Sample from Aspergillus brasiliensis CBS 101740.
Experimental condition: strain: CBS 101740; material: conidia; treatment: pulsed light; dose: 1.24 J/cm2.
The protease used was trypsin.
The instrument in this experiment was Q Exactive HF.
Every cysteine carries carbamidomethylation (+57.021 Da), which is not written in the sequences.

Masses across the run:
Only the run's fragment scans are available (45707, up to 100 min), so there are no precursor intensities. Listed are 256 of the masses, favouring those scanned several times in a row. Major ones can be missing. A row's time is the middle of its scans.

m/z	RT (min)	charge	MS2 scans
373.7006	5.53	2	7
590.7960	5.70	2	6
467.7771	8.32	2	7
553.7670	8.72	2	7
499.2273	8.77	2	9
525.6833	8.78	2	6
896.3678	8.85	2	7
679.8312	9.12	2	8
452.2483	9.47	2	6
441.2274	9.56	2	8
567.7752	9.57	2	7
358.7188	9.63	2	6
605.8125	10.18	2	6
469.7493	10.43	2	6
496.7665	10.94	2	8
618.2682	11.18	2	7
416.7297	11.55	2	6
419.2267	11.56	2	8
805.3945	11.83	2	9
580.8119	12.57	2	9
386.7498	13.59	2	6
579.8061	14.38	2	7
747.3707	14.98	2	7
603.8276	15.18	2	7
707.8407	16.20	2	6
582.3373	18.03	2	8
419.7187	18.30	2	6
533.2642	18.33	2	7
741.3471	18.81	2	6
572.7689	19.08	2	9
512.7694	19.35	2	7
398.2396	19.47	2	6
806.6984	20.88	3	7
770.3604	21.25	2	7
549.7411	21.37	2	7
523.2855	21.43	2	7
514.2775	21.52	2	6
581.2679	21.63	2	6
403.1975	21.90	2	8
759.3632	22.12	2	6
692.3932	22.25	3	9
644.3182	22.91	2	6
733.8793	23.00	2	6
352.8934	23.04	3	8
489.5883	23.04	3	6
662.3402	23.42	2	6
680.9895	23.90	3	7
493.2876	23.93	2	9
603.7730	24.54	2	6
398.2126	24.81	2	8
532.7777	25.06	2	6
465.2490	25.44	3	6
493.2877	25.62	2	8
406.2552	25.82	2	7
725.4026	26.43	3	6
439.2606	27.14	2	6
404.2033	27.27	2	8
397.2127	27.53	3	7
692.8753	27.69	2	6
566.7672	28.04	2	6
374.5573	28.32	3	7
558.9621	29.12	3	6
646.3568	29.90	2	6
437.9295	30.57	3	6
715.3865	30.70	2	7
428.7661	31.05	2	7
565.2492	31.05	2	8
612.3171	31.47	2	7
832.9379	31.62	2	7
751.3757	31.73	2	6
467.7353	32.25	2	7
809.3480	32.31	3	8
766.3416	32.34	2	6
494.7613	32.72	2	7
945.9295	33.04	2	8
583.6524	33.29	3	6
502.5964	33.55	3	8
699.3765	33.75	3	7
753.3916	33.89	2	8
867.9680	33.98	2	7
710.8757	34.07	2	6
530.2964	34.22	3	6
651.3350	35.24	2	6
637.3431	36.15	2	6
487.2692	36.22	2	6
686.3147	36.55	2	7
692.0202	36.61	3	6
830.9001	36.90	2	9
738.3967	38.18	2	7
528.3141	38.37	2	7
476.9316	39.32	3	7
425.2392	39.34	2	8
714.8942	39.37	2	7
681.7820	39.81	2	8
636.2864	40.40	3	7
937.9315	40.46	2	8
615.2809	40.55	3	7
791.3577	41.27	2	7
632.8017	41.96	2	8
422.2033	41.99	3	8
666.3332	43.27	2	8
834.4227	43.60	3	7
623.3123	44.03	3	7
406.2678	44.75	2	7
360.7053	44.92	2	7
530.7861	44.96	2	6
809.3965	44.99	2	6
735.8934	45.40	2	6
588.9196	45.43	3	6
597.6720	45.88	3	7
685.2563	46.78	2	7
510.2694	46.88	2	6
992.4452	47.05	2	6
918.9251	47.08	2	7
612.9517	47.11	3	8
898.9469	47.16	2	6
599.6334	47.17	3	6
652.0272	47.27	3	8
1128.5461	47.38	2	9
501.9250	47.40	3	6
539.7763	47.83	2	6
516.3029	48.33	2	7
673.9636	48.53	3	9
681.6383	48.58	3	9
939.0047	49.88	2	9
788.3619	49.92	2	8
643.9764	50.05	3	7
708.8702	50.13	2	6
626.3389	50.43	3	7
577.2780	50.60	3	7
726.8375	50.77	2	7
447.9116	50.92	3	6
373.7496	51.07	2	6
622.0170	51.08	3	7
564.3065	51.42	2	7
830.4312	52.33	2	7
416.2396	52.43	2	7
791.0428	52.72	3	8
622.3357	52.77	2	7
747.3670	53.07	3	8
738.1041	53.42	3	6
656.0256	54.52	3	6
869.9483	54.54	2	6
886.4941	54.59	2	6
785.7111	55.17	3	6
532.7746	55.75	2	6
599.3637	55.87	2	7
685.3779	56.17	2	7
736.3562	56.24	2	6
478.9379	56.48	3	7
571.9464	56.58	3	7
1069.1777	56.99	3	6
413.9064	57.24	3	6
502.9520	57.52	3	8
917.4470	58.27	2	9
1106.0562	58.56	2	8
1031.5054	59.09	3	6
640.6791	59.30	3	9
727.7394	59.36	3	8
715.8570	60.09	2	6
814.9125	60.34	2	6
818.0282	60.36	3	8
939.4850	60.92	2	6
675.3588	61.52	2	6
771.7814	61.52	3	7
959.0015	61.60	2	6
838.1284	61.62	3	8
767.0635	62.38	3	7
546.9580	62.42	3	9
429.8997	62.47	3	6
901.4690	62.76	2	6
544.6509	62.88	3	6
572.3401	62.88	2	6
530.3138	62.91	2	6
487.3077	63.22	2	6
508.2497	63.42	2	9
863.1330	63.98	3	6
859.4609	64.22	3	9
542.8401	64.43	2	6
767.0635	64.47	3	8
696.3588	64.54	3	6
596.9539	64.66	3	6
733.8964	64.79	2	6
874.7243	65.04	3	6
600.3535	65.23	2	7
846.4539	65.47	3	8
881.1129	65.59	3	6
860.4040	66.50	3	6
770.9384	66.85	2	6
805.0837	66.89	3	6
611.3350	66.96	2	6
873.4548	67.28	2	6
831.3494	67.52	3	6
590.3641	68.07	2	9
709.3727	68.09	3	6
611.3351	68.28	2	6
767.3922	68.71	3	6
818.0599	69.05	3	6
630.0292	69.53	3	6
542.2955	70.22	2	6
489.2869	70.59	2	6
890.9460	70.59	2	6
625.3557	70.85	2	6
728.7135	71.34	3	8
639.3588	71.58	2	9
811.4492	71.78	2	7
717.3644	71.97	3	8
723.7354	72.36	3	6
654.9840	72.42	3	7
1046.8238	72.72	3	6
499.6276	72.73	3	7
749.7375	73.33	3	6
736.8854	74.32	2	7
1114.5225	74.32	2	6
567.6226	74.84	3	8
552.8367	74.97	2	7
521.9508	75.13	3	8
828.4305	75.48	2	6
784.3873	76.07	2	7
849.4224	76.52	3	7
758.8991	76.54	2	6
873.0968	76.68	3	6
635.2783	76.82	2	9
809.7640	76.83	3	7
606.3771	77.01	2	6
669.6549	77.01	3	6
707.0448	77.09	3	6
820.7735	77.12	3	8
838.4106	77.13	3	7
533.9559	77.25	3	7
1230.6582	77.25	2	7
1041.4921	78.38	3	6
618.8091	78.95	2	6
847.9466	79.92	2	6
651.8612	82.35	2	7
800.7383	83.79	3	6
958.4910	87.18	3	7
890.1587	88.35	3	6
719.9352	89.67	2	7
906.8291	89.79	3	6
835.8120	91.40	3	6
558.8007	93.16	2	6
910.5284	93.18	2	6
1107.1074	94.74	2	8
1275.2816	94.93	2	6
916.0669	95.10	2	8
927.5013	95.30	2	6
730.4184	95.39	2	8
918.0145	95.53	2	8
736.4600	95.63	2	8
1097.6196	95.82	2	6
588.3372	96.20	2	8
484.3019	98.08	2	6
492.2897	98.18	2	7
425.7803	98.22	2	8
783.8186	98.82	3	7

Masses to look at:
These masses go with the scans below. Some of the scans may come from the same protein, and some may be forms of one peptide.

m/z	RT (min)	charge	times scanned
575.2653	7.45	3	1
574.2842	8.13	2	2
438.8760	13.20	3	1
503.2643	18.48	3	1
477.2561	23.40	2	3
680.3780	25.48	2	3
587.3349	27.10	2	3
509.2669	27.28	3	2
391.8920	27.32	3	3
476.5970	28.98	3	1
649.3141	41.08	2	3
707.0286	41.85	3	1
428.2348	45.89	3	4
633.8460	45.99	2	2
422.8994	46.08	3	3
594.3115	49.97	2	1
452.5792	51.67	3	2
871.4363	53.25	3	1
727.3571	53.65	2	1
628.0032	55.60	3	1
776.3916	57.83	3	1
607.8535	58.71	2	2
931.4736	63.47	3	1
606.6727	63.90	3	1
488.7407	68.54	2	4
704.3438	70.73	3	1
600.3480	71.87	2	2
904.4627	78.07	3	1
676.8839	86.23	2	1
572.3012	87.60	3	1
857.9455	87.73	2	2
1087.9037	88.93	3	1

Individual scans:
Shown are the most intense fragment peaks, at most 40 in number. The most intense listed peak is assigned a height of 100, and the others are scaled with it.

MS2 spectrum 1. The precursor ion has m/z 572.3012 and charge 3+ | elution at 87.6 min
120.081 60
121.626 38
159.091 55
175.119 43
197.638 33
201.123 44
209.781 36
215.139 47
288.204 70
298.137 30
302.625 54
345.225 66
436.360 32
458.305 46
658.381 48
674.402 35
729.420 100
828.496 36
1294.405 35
What each peak is: 175.119 -> y1, 201.123 -> a2, 288.204 -> y2, 345.225 -> y3, 458.305 -> y4, 658.381 -> y6, 729.420 -> y7, 828.496 -> y8
Possible sequences:
* IDVDDLSEVAAELGIR (prob. 90%)
Protein: Thioredoxin (ASPBRDRAFT_193834, A0A1L9UTU1)

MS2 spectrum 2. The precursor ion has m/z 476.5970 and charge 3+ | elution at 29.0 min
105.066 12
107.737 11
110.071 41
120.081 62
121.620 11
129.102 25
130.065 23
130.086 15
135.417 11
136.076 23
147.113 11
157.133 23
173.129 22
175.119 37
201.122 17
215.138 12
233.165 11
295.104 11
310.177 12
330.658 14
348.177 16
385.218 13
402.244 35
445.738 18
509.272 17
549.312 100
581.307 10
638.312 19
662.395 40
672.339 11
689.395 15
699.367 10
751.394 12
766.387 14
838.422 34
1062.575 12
What each peak is: 110.071 -> Imm-H, 120.081 -> Imm-F, 175.119 -> y1, 348.177 -> b6^2, 385.218 -> y3-NH3, 402.244 -> y3, 549.312 -> y4, 662.395 -> y5, 766.387 -> b7
Possible sequences:
* TKHVNDALFNLR (prob. 90%)
Protein: Peptidase M3A/M3B catalytic domain-containing protein (ASPBRDRAFT_54188, A0A1L9UL03)

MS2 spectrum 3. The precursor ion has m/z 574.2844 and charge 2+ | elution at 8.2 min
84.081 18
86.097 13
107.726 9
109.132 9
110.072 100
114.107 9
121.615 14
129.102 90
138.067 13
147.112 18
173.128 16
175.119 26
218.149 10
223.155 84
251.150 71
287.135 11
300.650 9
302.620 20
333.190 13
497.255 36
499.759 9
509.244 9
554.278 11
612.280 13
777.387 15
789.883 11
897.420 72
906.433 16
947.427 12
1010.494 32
What each peak is: 86.097 -> Imm-L/I, 110.072 -> Imm-H, 175.119 -> y1, 223.155 -> a2, 251.150 -> b2, 497.255 -> y4, 612.280 -> y5, 897.420 -> y8, 1010.494 -> y9
Possible sequences:
* HLGLDDHANR (prob. 99%)
Protein: Isocitrate dehydrogenase [NAD] subunit 1, mitochondrial (ASPBRDRAFT_129332, A0A1L9UGJ5)

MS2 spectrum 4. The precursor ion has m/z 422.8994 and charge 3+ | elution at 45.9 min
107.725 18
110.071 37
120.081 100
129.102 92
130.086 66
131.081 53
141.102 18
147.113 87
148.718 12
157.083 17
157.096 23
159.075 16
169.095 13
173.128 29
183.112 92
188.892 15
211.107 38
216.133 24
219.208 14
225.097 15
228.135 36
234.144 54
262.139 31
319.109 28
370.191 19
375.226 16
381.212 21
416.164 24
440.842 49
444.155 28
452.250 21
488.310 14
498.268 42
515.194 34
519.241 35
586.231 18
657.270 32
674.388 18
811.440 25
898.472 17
What each peak is: 110.071 -> Imm-H, 129.102 -> y1-H2O, 130.086 -> y1-NH3, 147.113 -> y1, 173.128 -> a2, 183.112 -> b2-H2O, 262.139 -> y2, 375.226 -> y3, 488.310 -> y4, 498.268 -> y8^2, 674.388 -> y5, 811.440 -> y6, 898.472 -> y7
Possible sequences:
* LSAPSHWLLDK (prob. 99%)
Protein: 40S ribosomal protein S4 (ASPBRDRAFT_51000, A0A1L9V2R0)

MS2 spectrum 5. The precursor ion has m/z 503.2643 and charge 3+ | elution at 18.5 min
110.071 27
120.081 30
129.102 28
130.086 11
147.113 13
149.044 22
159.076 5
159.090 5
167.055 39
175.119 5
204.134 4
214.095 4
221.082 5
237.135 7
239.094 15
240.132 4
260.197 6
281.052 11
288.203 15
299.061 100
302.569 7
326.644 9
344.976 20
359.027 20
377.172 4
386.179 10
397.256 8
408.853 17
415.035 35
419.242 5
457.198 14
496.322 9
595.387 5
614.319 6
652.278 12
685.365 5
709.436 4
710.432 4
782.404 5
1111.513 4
What each peak is: 110.071 -> Imm-H, 120.081 -> Imm-F, 129.102 -> y1-H2O, 130.086 -> y1-NH3, 147.113 -> y1, 260.197 -> y2, 326.644 -> b6^2, 397.256 -> y3, 457.198 -> b8^2, 496.322 -> y4, 595.387 -> y5, 652.278 -> b6, 709.436 -> y6, 1111.513 -> b10
Possible sequences:
* ERHDGGFNVVHIK (prob. 99%)
Protein: 40S ribosomal protein S4 (ASPBRDRAFT_51000, A0A1L9V2R0)

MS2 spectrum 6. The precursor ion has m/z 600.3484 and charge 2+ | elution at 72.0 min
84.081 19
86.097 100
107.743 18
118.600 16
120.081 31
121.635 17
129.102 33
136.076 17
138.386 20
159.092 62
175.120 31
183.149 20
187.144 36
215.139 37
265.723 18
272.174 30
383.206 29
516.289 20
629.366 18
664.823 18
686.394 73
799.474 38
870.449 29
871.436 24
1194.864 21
What each peak is: 86.097 -> Imm-L/I, 159.092 -> Imm-W, 175.120 -> y1, 187.144 -> a2, 215.139 -> b2, 383.206 -> b3-H2O, 516.289 -> y5, 629.366 -> y6, 686.394 -> y7, 799.474 -> y8
Possible sequences:
* ITWIGLGNIGR (prob. 99%)
Protein: 6-phosphogluconate dehydrogenase NADP-binding domain-containing protein (ASPBRDRAFT_170326, A0A1L9UXP8)

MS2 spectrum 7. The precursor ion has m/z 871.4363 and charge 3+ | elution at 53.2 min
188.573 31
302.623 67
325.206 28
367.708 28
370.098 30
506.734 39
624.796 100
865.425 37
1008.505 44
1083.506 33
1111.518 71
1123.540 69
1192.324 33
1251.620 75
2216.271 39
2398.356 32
What each peak is: 506.734 -> b9^2, 624.796 -> b11^2, 865.425 -> p-H2O^3, 1008.505 -> y9, 1111.518 -> b10, 1123.540 -> y10, 1251.620 -> y11
Possible sequences:
* ERHDGGFNVVHIKDAIDNTFATR (prob. 90%)
Protein: 40S ribosomal protein S4 (ASPBRDRAFT_51000, A0A1L9V2R0)

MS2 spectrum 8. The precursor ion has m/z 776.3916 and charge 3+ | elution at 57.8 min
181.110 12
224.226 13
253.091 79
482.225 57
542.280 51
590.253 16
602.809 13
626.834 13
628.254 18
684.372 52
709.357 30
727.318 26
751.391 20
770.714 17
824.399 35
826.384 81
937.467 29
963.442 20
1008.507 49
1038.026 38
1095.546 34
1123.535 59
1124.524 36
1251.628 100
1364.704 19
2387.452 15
Compared with scan 7, the neutral mass is about 285.13 Da lighter. Recurring here: that scan's y9, y10 and y11. Moved by the same mass, divided by the ion's charge: scan 7's b10 to 826.384 (b8 here), b11^2 to 482.225 (b9^2 here).
What each peak is: 253.091 -> b2, 482.225 -> b9^2, 602.809 -> b11^2, 628.254 -> b6, 709.357 -> y6, 727.318 -> b7, 751.391 -> y13^2, 770.714 -> p-NH3^3, 824.399 -> y7, 826.384 -> b8, 937.467 -> y8, 963.442 -> b9, 1008.507 -> y9, 1038.026 -> y19^2, 1095.546 -> y20^2, 1123.535 -> y10, 1251.628 -> y11, 1364.704 -> y12
Possible sequences:
* HDGGFNVVHIKDAIDNTFATR (prob. 99%)
Protein: 40S ribosomal protein S4 (ASPBRDRAFT_51000, A0A1L9V2R0)

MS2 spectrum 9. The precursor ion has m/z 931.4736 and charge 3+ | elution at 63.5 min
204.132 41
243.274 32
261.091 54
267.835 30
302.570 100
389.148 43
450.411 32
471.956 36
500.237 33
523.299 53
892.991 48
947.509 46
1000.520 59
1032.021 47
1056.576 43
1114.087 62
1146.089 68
What each peak is: 261.091 -> b2, 389.148 -> b3, 1032.021 -> y18^2, 1146.089 -> y20^2
Possible sequences:
* [Acetyl]-AM[Oxidation]QLDLSQASVM[Oxidation]KDEQGRPFIVVR (prob. 60%)
Protein: T-complex protein 1 subunit epsilon (ASPBRDRAFT_36852, A0A1L9V1G1), if the peptide is right

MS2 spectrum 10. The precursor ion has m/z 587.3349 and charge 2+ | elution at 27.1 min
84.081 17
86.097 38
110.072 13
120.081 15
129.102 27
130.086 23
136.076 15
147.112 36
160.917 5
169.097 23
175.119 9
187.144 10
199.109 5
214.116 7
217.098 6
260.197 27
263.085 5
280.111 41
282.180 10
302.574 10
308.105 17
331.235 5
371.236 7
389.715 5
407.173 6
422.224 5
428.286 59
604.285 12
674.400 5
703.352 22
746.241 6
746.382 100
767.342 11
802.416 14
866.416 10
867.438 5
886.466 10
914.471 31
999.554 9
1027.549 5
What each peak is: 84.081 -> Imm-K-NH3, 86.097 -> Imm-L/I, 129.102 -> y1-H2O, 130.086 -> y1-NH3, 136.076 -> Imm-Y, 147.112 -> y1, 169.097 -> int PA, 187.144 -> a2, 260.197 -> y2, 282.180 -> int PAI, 331.235 -> y3, 371.236 -> b3, 422.224 -> b7^2, 428.286 -> y4, 746.382 -> b6, 914.471 -> b8, 999.554 -> a9, 1027.549 -> b9
Possible sequences:
* TIRYPDPAIK (prob. 99%)
Protein: 40S ribosomal protein S4 (ASPBRDRAFT_51000, A0A1L9V2R0)

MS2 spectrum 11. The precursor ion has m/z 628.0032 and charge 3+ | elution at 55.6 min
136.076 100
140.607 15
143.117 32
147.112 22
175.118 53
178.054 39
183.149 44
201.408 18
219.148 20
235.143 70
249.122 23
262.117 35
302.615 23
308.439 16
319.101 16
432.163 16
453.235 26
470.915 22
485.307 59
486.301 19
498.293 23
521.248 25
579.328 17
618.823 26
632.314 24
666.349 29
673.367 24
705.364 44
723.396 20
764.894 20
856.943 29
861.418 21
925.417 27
What each peak is: none made
Possible sequences: no reliable match

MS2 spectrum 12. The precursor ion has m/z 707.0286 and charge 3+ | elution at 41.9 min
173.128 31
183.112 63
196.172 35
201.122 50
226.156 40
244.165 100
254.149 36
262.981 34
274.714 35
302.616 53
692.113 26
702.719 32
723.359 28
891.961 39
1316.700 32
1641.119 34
What each peak is: 173.128 -> a2, 183.112 -> b2-H2O, 201.122 -> b2, 226.156 -> y2-H2O, 244.165 -> y2, 254.149 -> b3-H2O, 723.359 -> y7
Possible sequences:
* LSAPSHWLLDKM[Oxidation]SGTYAPK via the M+1 peak (prob. 50%)
* LSAPSHW[Oxidation]LLDKMSGTYAPK via the M+1 peak (prob. 5%)
Protein: 40S ribosomal protein S4 (ASPBRDRAFT_51000, A0A1L9V2R0), if the peptide is right

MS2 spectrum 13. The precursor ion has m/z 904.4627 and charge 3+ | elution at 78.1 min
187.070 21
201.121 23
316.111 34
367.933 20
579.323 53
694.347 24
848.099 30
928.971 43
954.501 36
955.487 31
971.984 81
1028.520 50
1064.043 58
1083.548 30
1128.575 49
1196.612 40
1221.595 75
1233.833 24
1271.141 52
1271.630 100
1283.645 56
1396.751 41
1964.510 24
What each peak is: 187.070 -> int GE, 201.121 -> int LS, 316.111 -> int GEE, 579.323 -> y4, 694.347 -> y5, 954.501 -> y7, 971.984 -> y16^2, 1028.520 -> y17^2, 1064.043 -> y18^2, 1083.548 -> y8, 1128.575 -> y19^2, 1196.612 -> y9, 1221.595 -> y21^2, 1271.141 -> y22^2, 1283.645 -> y10, 1396.751 -> y11
Possible sequences:
* AVVGEEALSSEDKLSLEFLDKFER (prob. 99%)
Protein: Vacuolar proton pump subunit B (ASPBRDRAFT_412521, A0A1L9UY17)

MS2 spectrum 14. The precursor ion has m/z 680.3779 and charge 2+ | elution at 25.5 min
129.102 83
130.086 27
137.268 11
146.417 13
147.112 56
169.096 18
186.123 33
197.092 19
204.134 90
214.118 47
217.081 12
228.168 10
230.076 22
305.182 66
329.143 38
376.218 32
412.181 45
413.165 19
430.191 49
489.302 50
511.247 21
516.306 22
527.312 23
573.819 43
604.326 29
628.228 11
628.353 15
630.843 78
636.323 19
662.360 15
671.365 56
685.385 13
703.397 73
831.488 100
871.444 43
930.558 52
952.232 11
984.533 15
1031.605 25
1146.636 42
What each peak is: 129.102 -> y1-H2O, 130.086 -> y1-NH3, 147.112 -> y1, 186.123 -> a2, 197.092 -> b2-NH3, 204.134 -> y2, 214.118 -> b2, 217.081 -> int DT, 228.168 -> int VK, 230.076 -> int ND, 305.182 -> y3, 329.143 -> b3, 376.218 -> y4, 412.181 -> b4-H2O, 413.165 -> b4-NH3, 430.191 -> b4, 489.302 -> y5, 511.247 -> b5-H2O, 516.306 -> y10^2, 573.819 -> y11^2, 604.326 -> y6, 630.843 -> y12^2, 671.365 -> p-H2O^2, 685.385 -> y7-H2O, 703.397 -> y7, 831.488 -> y8, 871.444 -> b8, 930.558 -> y9, 984.533 -> b9, 1031.605 -> y10, 1146.636 -> y11
Possible sequences:
* VNDTVKVDIATGK (prob. 99%)
Protein: 40S ribosomal protein S4 (ASPBRDRAFT_51000, A0A1L9V2R0)

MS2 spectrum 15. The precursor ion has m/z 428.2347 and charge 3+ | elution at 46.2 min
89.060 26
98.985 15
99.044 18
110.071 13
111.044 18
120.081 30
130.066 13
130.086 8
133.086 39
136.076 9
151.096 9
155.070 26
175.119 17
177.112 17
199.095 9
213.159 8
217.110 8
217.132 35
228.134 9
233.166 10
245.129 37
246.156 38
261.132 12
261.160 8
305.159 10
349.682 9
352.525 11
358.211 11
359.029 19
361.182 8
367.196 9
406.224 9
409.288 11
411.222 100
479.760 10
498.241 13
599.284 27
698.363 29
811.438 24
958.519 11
What each peak is: 110.071 -> Imm-H, 120.081 -> Imm-F, 175.119 -> y1, 228.134 -> b3, 246.156 -> y2, 349.682 -> y6^2, 352.525 -> y9^3, 358.211 -> int IPF, 361.182 -> y3, 406.224 -> y7^2, 479.760 -> y8^2, 498.241 -> y4, 599.284 -> y5, 698.363 -> y6, 811.438 -> y7, 958.519 -> y8
Possible sequences:
* GGIPFLVTHDAR (prob. 99%)
Protein: 40S ribosomal protein S4 (ASPBRDRAFT_51000, A0A1L9V2R0)

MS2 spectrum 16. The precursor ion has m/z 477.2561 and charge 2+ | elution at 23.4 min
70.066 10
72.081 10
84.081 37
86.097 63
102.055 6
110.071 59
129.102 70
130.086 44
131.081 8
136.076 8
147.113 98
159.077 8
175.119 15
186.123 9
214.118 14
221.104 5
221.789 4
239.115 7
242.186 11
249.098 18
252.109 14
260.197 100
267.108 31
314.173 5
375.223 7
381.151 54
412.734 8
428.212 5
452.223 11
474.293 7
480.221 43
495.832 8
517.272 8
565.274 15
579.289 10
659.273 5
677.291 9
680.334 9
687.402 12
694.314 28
What each peak is: 72.081 -> Imm-V, 84.081 -> Imm-K-NH3, 86.097 -> Imm-L/I, 102.055 -> a1, 110.071 -> Imm-H, 129.102 -> y1-H2O, 130.086 -> y1-NH3, 147.113 -> y1, 186.123 -> int NV-CO, 214.118 -> int NV, 239.115 -> a2, 242.186 -> y2-H2O, 249.098 -> b2-H2O, 252.109 -> int HN, 260.197 -> y2, 267.108 -> b2, 314.173 -> int VVD, 375.223 -> y3, 381.151 -> b3, 412.734 -> y7^2, 428.212 -> int NVVD, 452.223 -> a4, 474.293 -> y4, 480.221 -> b4, 579.289 -> b5, 677.291 -> b6-NH3, 687.402 -> y6, 694.314 -> b6
Possible sequences:
* [Acetyl]-SHNVVDIK (prob. 99%)
Protein: Thioredoxin (ASPBRDRAFT_193834, A0A1L9UTU1)

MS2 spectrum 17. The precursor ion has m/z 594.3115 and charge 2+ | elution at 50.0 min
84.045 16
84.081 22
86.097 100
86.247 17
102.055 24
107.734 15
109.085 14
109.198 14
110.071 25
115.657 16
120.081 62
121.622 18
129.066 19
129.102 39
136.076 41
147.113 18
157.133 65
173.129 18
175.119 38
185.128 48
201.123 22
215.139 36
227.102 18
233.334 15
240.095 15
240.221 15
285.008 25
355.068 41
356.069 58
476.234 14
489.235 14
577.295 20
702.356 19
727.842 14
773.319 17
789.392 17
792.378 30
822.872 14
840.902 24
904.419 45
What each peak is: 84.045 -> Imm-E-H2O, 84.081 -> Imm-K-NH3, 86.097 -> Imm-L/I, 102.055 -> Imm-E, 129.102 -> y1-H2O, 147.113 -> y1, 157.133 -> a2, 185.128 -> b2, 201.123 -> y2-NH3, 476.234 -> y4, 789.392 -> y7, 904.419 -> y8
Possible sequences:
* ALVDEALEEAK (prob. 99%)
Protein: MTHFR SAM-binding regulatory domain-containing protein (ASPBRDRAFT_131500, A0A1L9UCF4)

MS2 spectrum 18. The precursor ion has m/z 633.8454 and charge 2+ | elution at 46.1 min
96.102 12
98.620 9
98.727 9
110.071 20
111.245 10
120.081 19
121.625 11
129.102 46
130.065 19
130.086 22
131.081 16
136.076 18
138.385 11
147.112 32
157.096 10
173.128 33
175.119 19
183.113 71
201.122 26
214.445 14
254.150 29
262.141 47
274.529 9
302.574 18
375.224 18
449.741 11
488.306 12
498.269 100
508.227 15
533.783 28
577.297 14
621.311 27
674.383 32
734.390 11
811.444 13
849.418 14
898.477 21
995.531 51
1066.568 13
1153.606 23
The same neutral mass as scan 4, at another charge and at about the same time. The peaks in common include scan 4's y1, y2, y3, y4, y5, y6, y7 and y8^2.
What each peak is: 110.071 -> Imm-H, 129.102 -> y1-H2O, 130.086 -> y1-NH3, 147.112 -> y1, 173.128 -> a2, 183.113 -> b2-H2O, 201.122 -> b2, 254.150 -> b3-H2O, 262.141 -> y2, 375.224 -> y3, 449.741 -> y7^2, 488.306 -> y4, 498.269 -> y8^2, 508.227 -> int PSHW, 533.783 -> y9^2, 577.297 -> y10^2, 621.311 -> int PSHWL, 674.383 -> y5, 811.444 -> y6, 898.477 -> y7, 995.531 -> y8, 1066.568 -> y9, 1153.606 -> y10
Possible sequences:
* LSAPSHWLLDK (prob. 99%)
Protein: 40S ribosomal protein S4 (ASPBRDRAFT_51000, A0A1L9V2R0)

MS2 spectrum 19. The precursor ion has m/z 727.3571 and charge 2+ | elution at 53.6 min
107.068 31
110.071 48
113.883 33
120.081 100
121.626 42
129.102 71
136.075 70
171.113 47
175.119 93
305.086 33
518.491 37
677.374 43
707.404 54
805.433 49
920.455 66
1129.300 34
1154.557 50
What each peak is: 120.081 -> Imm-F, 171.113 -> b2, 175.119 -> y1, 677.374 -> y6, 805.433 -> y7, 920.455 -> y8, 1154.557 -> y10
Possible sequences:
* IGESFDQANAFVR (prob. 99%)
Protein: Cullin family profile domain-containing protein (ASPBRDRAFT_60945, A0A1L9V060)

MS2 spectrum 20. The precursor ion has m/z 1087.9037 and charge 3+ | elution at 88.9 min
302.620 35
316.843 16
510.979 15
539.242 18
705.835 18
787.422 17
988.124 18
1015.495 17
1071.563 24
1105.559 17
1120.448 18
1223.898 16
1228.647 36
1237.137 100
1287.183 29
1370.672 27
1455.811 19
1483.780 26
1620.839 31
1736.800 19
What each peak is: 787.422 -> b8, 1228.647 -> y24-NH3^2, 1237.137 -> y24^2, 1483.780 -> y13, 1620.839 -> y14
Possible sequences:
* TLESGSIVPGGGAVETALHIYLEEFAVTVGSR via the M+2 peak (prob. 60%)
Protein: T-complex protein 1 subunit alpha (ASPBRDRAFT_200508, A0A1L9U5E9), if the peptide is right

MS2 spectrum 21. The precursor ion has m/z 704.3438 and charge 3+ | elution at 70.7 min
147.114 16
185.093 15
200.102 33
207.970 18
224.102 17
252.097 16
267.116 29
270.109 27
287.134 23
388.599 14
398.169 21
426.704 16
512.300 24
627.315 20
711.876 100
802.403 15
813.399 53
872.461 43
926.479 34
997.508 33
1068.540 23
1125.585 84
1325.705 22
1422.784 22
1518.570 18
What each peak is: 185.093 -> int PS, 200.102 -> int AQ, 270.109 -> b3-H2O, 287.134 -> int SAQ, 398.169 -> b4-H2O, 512.300 -> y4, 627.315 -> y5, 711.876 -> y13^2, 813.399 -> y6, 926.479 -> y7, 997.508 -> y8, 1068.540 -> y9, 1125.585 -> y10, 1325.705 -> y12
Possible sequences:
* ESAQASDPSLGAALWDLSHR (prob. 90%)
Protein: Short-chain dehydrogenase (ASPBRDRAFT_163630, A0A1L9U3Z2)

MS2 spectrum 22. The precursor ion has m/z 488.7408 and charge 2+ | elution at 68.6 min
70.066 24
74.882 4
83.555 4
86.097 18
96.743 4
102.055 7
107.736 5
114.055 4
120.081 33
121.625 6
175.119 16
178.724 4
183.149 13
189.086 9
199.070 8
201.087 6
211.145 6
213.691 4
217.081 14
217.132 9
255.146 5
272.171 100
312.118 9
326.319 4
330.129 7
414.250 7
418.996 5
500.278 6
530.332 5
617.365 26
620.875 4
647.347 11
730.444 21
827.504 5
What each peak is: 70.066 -> Imm-P, 86.097 -> Imm-L/I, 102.055 -> Imm-E, 114.055 -> b1, 120.081 -> Imm-F, 175.119 -> y1, 189.086 -> int SE-CO, 199.070 -> int SE-H2O, 201.087 -> b2, 217.081 -> int SE, 255.146 -> y2-NH3, 272.171 -> y2, 312.118 -> b3-H2O, 330.129 -> b3, 500.278 -> y4, 647.347 -> y5
Possible sequences:
* [Acetyl]-ASEFLDPR (prob. 99%)
Protein: Vacuolar proton pump subunit B (ASPBRDRAFT_412521, A0A1L9UY17)

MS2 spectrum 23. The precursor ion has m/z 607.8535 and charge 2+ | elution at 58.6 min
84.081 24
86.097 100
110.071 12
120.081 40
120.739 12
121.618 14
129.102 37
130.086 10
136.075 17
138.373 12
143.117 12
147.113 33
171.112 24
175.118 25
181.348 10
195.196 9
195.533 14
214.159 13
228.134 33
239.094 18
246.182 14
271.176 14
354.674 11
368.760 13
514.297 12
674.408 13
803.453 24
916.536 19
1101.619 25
What each peak is: 84.081 -> Imm-K-NH3, 86.097 -> Imm-L/I, 129.102 -> y1-H2O, 130.086 -> y1-NH3, 143.117 -> a2, 147.113 -> y1, 171.112 -> b2, 228.134 -> b3, 246.182 -> y2, 674.408 -> y6, 803.453 -> y7, 916.536 -> y8, 1101.619 -> y11
Possible sequences:
* LGGALEDSLLVK (prob. 99%)
Protein: T-complex protein 1 subunit epsilon (ASPBRDRAFT_36852, A0A1L9V1G1)

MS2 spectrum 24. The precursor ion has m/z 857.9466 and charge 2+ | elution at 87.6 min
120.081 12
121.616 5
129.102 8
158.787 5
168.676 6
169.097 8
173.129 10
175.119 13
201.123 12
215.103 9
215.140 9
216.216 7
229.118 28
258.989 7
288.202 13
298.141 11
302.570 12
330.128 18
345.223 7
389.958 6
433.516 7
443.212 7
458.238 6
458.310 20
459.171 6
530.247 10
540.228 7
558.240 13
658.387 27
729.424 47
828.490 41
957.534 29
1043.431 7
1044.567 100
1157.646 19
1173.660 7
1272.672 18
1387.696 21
The same neutral mass as scan 1, at another charge and at about the same time. The peaks in common include scan 1's y1, y2, y3, y4, y6, y7 and y8.
What each peak is: 175.119 -> y1, 201.123 -> a2, 215.103 -> int DV, 229.118 -> b2, 288.202 -> y2, 330.128 -> int DVD, 345.223 -> y3, 443.212 -> b4, 458.310 -> y4, 530.247 -> a5, 540.228 -> b5-H2O, 558.240 -> b5, 658.387 -> y6, 729.424 -> y7, 828.490 -> y8, 957.534 -> y9, 1044.567 -> y10, 1157.646 -> y11, 1272.672 -> y12, 1387.696 -> y13
Possible sequences:
* IDVDDLSEVAAELGIR (prob. 99%)
Protein: Thioredoxin (ASPBRDRAFT_193834, A0A1L9UTU1)

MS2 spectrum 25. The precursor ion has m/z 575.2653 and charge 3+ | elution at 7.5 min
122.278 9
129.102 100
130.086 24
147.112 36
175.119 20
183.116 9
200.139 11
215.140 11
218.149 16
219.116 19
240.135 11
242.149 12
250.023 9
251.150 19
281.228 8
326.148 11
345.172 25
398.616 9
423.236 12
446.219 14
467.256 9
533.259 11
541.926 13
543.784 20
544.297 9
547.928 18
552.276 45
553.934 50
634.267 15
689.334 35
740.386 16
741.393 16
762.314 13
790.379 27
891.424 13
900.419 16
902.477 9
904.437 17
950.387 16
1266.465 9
What each peak is: 175.119 -> y1, 345.172 -> y5^2, 423.236 -> y3, 446.219 -> y7^2, 552.276 -> y4, 553.934 -> p-CH4SO^3, 634.267 -> b6, 689.334 -> y5, 762.314 -> b7, 790.379 -> y6, 891.424 -> y7
Possible sequences:
* TRDM[Oxidation]GGQATTHEFTR (prob. 99%)
Protein: Isocitrate dehydrogenase [NAD] subunit 1, mitochondrial (ASPBRDRAFT_129332, A0A1L9UGJ5)

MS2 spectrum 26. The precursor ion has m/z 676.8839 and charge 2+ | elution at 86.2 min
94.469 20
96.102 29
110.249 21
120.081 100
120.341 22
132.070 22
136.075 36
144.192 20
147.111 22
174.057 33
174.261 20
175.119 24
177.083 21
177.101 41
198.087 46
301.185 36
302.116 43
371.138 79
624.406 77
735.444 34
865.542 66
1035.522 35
What each peak is: 147.111 -> y1, 174.057 -> b1, 301.185 -> y3, 302.116 -> b2, 371.138 -> b3-H2O, 624.406 -> y6, 735.444 -> y7-NH3, 865.542 -> y8
Possible sequences:
* [Acetyl]-MQSVLQPILGPK (prob. 99%)
Protein: Short-chain dehydrogenase (ASPBRDRAFT_163630, A0A1L9U3Z2)

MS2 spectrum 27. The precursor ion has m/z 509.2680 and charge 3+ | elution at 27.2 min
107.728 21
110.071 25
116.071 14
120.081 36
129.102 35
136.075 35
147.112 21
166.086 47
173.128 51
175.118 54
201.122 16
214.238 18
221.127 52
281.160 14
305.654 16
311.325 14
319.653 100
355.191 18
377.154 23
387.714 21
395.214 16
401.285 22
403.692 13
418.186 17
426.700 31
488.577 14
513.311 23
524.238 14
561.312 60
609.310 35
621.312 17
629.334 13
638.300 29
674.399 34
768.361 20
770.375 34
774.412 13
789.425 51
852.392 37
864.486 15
What each peak is: 110.071 -> Imm-H, 175.118 -> y1, 281.160 -> y4^2, 319.653 -> b5^2, 395.214 -> b3, 401.285 -> y3, 418.186 -> b7-NH3^2, 426.700 -> b7^2, 561.312 -> y4, 638.300 -> b5, 674.399 -> y5, 789.425 -> y6, 852.392 -> b7
Possible sequences:
* TRHENVDLCIIR (prob. 99%)
Protein: Isocitrate dehydrogenase [NAD] subunit 1, mitochondrial (ASPBRDRAFT_129332, A0A1L9UGJ5)

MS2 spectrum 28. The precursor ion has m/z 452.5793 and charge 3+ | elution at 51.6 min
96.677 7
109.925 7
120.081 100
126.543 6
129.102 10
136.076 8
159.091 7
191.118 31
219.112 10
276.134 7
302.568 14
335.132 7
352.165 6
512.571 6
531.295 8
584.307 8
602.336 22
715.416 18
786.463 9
What each peak is: 120.081 -> Imm-F, 129.102 -> y1-H2O, 191.118 -> a2, 219.112 -> b2, 276.134 -> int AFG, 352.165 -> int FGF, 531.295 -> y4, 602.336 -> y5, 715.416 -> y6, 786.463 -> y7
Possible sequences:
* FAFGFALANNRK (prob. 90%)
Protein: Isocitrate dehydrogenase [NAD] subunit 1, mitochondrial (ASPBRDRAFT_129332, A0A1L9UGJ5)

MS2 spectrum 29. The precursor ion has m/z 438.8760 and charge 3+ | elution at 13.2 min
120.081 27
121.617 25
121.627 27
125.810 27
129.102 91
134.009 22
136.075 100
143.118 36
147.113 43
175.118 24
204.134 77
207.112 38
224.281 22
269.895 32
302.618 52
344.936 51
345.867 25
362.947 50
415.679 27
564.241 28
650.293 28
What each peak is: none made
Possible sequences: unassigned

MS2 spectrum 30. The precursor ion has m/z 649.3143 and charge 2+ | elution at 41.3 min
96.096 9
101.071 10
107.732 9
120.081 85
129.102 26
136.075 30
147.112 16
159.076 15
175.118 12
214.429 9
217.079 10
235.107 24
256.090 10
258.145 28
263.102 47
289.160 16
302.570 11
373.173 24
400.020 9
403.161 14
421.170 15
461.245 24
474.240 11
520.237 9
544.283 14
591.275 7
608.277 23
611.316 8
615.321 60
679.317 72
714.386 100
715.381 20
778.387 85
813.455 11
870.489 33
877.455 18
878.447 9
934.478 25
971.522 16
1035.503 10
What each peak is: 120.081 -> Imm-F, 159.076 -> int TG, 175.118 -> y1, 217.079 -> int DT, 235.107 -> a2, 258.145 -> int TGV, 263.102 -> b2, 289.160 -> y3, 403.161 -> b4-H2O, 421.170 -> b4, 461.245 -> y5, 520.237 -> b5, 544.283 -> y6-CH4SO, 608.277 -> y6, 615.321 -> y7-CH4SO, 679.317 -> y7, 714.386 -> y8-CH4SO, 778.387 -> y8, 813.455 -> y9-CH4SO, 877.455 -> y9, 934.478 -> y10, 971.522 -> y11-CH4SO
Possible sequences:
* FDTGVVAM[Oxidation]ATGGR (prob. 99%)
Protein: 40S ribosomal protein S4 (ASPBRDRAFT_51000, A0A1L9V2R0)

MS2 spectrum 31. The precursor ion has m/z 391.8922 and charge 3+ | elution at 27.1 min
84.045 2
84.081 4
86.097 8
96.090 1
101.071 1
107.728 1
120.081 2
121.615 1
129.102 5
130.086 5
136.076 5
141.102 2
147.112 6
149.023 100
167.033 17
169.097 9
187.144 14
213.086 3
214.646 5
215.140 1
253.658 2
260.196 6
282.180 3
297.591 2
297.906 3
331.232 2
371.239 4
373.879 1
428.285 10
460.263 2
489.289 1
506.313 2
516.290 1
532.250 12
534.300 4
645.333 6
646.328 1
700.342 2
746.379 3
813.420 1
Same neutral mass as scan 10, in a different charge state and at about the same time. The peaks in common include that scan's b3, b6, y1, y2, y3 and y4.
What each peak is: 84.081 -> Imm-K-NH3, 86.097 -> Imm-L/I, 129.102 -> y1-H2O, 130.086 -> y1-NH3, 136.076 -> Imm-Y, 147.112 -> y1, 187.144 -> a2, 214.646 -> y4^2, 215.140 -> b2, 260.196 -> y2, 282.180 -> int PAI, 331.232 -> y3, 371.239 -> b3, 428.285 -> y4, 516.290 -> b4-H2O, 532.250 -> int RYPD, 534.300 -> b4, 746.379 -> b6
Possible sequences:
* TIRYPDPAIK (prob. 99%)
Protein: 40S ribosomal protein S4 (ASPBRDRAFT_51000, A0A1L9V2R0)

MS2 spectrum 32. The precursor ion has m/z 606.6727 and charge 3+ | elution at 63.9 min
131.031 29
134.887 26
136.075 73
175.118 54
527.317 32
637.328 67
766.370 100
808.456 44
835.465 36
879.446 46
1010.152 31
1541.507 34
What each peak is: 175.118 -> y1, 527.317 -> b5, 637.328 -> y5, 766.370 -> y6, 808.456 -> b8-H2O, 879.446 -> y7
Possible sequences:
* GKEIVTPTIIEEVSFR (prob. 90%)
Protein: MTHFR SAM-binding regulatory domain-containing protein (ASPBRDRAFT_131500, A0A1L9UCF4)

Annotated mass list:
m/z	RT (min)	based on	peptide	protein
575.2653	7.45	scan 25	TRDM[Oxidation]GGQATTHEFTR	Isocitrate dehydrogenase [NAD] subunit 1, mitochondrial (A0A1L9UGJ5)
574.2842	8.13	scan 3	HLGLDDHANR	Isocitrate dehydrogenase [NAD] subunit 1, mitochondrial (A0A1L9UGJ5)
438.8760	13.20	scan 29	no label	-
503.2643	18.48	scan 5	ERHDGGFNVVHIK	40S ribosomal protein S4 (A0A1L9V2R0)
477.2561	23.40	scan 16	[Acetyl]-SHNVVDIK	Thioredoxin (A0A1L9UTU1)
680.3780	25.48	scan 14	VNDTVKVDIATGK	40S ribosomal protein S4 (A0A1L9V2R0)
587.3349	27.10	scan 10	TIRYPDPAIK	40S ribosomal protein S4 (A0A1L9V2R0)
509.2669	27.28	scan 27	TRHENVDLCIIR	Isocitrate dehydrogenase [NAD] subunit 1, mitochondrial (A0A1L9UGJ5)
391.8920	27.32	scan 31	TIRYPDPAIK	40S ribosomal protein S4 (A0A1L9V2R0)
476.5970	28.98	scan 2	TKHVNDALFNLR	Peptidase M3A/M3B catalytic domain-containing protein (A0A1L9UL03)
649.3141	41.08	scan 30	FDTGVVAM[Oxidation]ATGGR	40S ribosomal protein S4 (A0A1L9V2R0)
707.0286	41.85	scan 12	LSAPSHWLLDKM[Oxidation]SGTYAPK via the M+1 peak (uncertain)	40S ribosomal protein S4 (A0A1L9V2R0), if the peptide is right
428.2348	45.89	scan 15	GGIPFLVTHDAR	40S ribosomal protein S4 (A0A1L9V2R0)
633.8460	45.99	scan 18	LSAPSHWLLDK	40S ribosomal protein S4 (A0A1L9V2R0)
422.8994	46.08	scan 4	LSAPSHWLLDK	40S ribosomal protein S4 (A0A1L9V2R0)
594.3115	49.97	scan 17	ALVDEALEEAK	MTHFR SAM-binding regulatory domain-containing protein (A0A1L9UCF4)
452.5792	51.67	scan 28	FAFGFALANNRK	Isocitrate dehydrogenase [NAD] subunit 1, mitochondrial (A0A1L9UGJ5)
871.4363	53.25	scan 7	ERHDGGFNVVHIKDAIDNTFATR	40S ribosomal protein S4 (A0A1L9V2R0)
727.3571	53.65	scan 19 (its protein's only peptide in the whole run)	IGESFDQANAFVR	Cullin family profile domain-containing protein (A0A1L9V060) (rests on one peptide)
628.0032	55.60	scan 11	no label	-
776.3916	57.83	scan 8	HDGGFNVVHIKDAIDNTFATR	40S ribosomal protein S4 (A0A1L9V2R0)
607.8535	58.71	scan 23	LGGALEDSLLVK	T-complex protein 1 subunit epsilon (A0A1L9V1G1)
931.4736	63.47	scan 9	[Acetyl]-AM[Oxidation]QLDLSQASVM[Oxidation]KDEQGRPFIVVR (uncertain)	T-complex protein 1 subunit epsilon (A0A1L9V1G1), if the peptide is right
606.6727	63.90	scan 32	GKEIVTPTIIEEVSFR	MTHFR SAM-binding regulatory domain-containing protein (A0A1L9UCF4)
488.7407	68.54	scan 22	[Acetyl]-ASEFLDPR	Vacuolar proton pump subunit B (A0A1L9UY17)
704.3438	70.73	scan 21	ESAQASDPSLGAALWDLSHR	Short-chain dehydrogenase (A0A1L9U3Z2)
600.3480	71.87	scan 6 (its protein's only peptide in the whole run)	ITWIGLGNIGR	6-phosphogluconate dehydrogenase NADP-binding domain-containing protein (A0A1L9UXP8) (rests on one peptide)
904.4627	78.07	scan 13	AVVGEEALSSEDKLSLEFLDKFER	Vacuolar proton pump subunit B (A0A1L9UY17)
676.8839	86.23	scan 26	[Acetyl]-MQSVLQPILGPK	Short-chain dehydrogenase (A0A1L9U3Z2)
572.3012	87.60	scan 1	IDVDDLSEVAAELGIR	Thioredoxin (A0A1L9UTU1)
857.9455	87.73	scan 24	IDVDDLSEVAAELGIR	Thioredoxin (A0A1L9UTU1)
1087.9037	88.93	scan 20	TLESGSIVPGGGAVETALHIYLEEFAVTVGSR via the M+2 peak (uncertain)	T-complex protein 1 subunit alpha (A0A1L9U5E9), if the peptide is right

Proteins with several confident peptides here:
- Scans 1, 16 and 24: 2 peptides of Thioredoxin (ASPBRDRAFT_193834, A0A1L9UTU1). These scans cover residues 2-9 and 59-74 of its 108 residues.
- Scans 3, 25, 27 and 28: 4 peptides of Isocitrate dehydrogenase [NAD] subunit 1, mitochondrial (ASPBRDRAFT_129332, A0A1L9UGJ5). These scans cover residues 154-165, 201-212, 336-345 and 361-375 of its 385 residues.
- Scans 4, 5, 7, 8, 10, 14, 15, 18, 30 and 31: 8 peptides of 40S ribosomal protein S4 (ASPBRDRAFT_51000, A0A1L9V2R0). These scans cover residues 12-22, 134-168, 175-187 and 199-221 of its 258 residues. Scan 12 may belong here too.
- Scans 13 and 22: 2 peptides of Vacuolar proton pump subunit B (ASPBRDRAFT_412521, A0A1L9UY17). These scans cover residues 2-9 and 410-433 of its 508 residues.
- Scans 17 and 32: 2 peptides of MTHFR SAM-binding regulatory domain-containing protein (ASPBRDRAFT_131500, A0A1L9UCF4). These scans cover residues 91-101 and 614-629 of its 699 residues.
- Scans 21 and 26: 2 peptides of Short-chain dehydrogenase (ASPBRDRAFT_163630, A0A1L9U3Z2). These scans cover residues 1-12 and 295-314 of its 332 residues.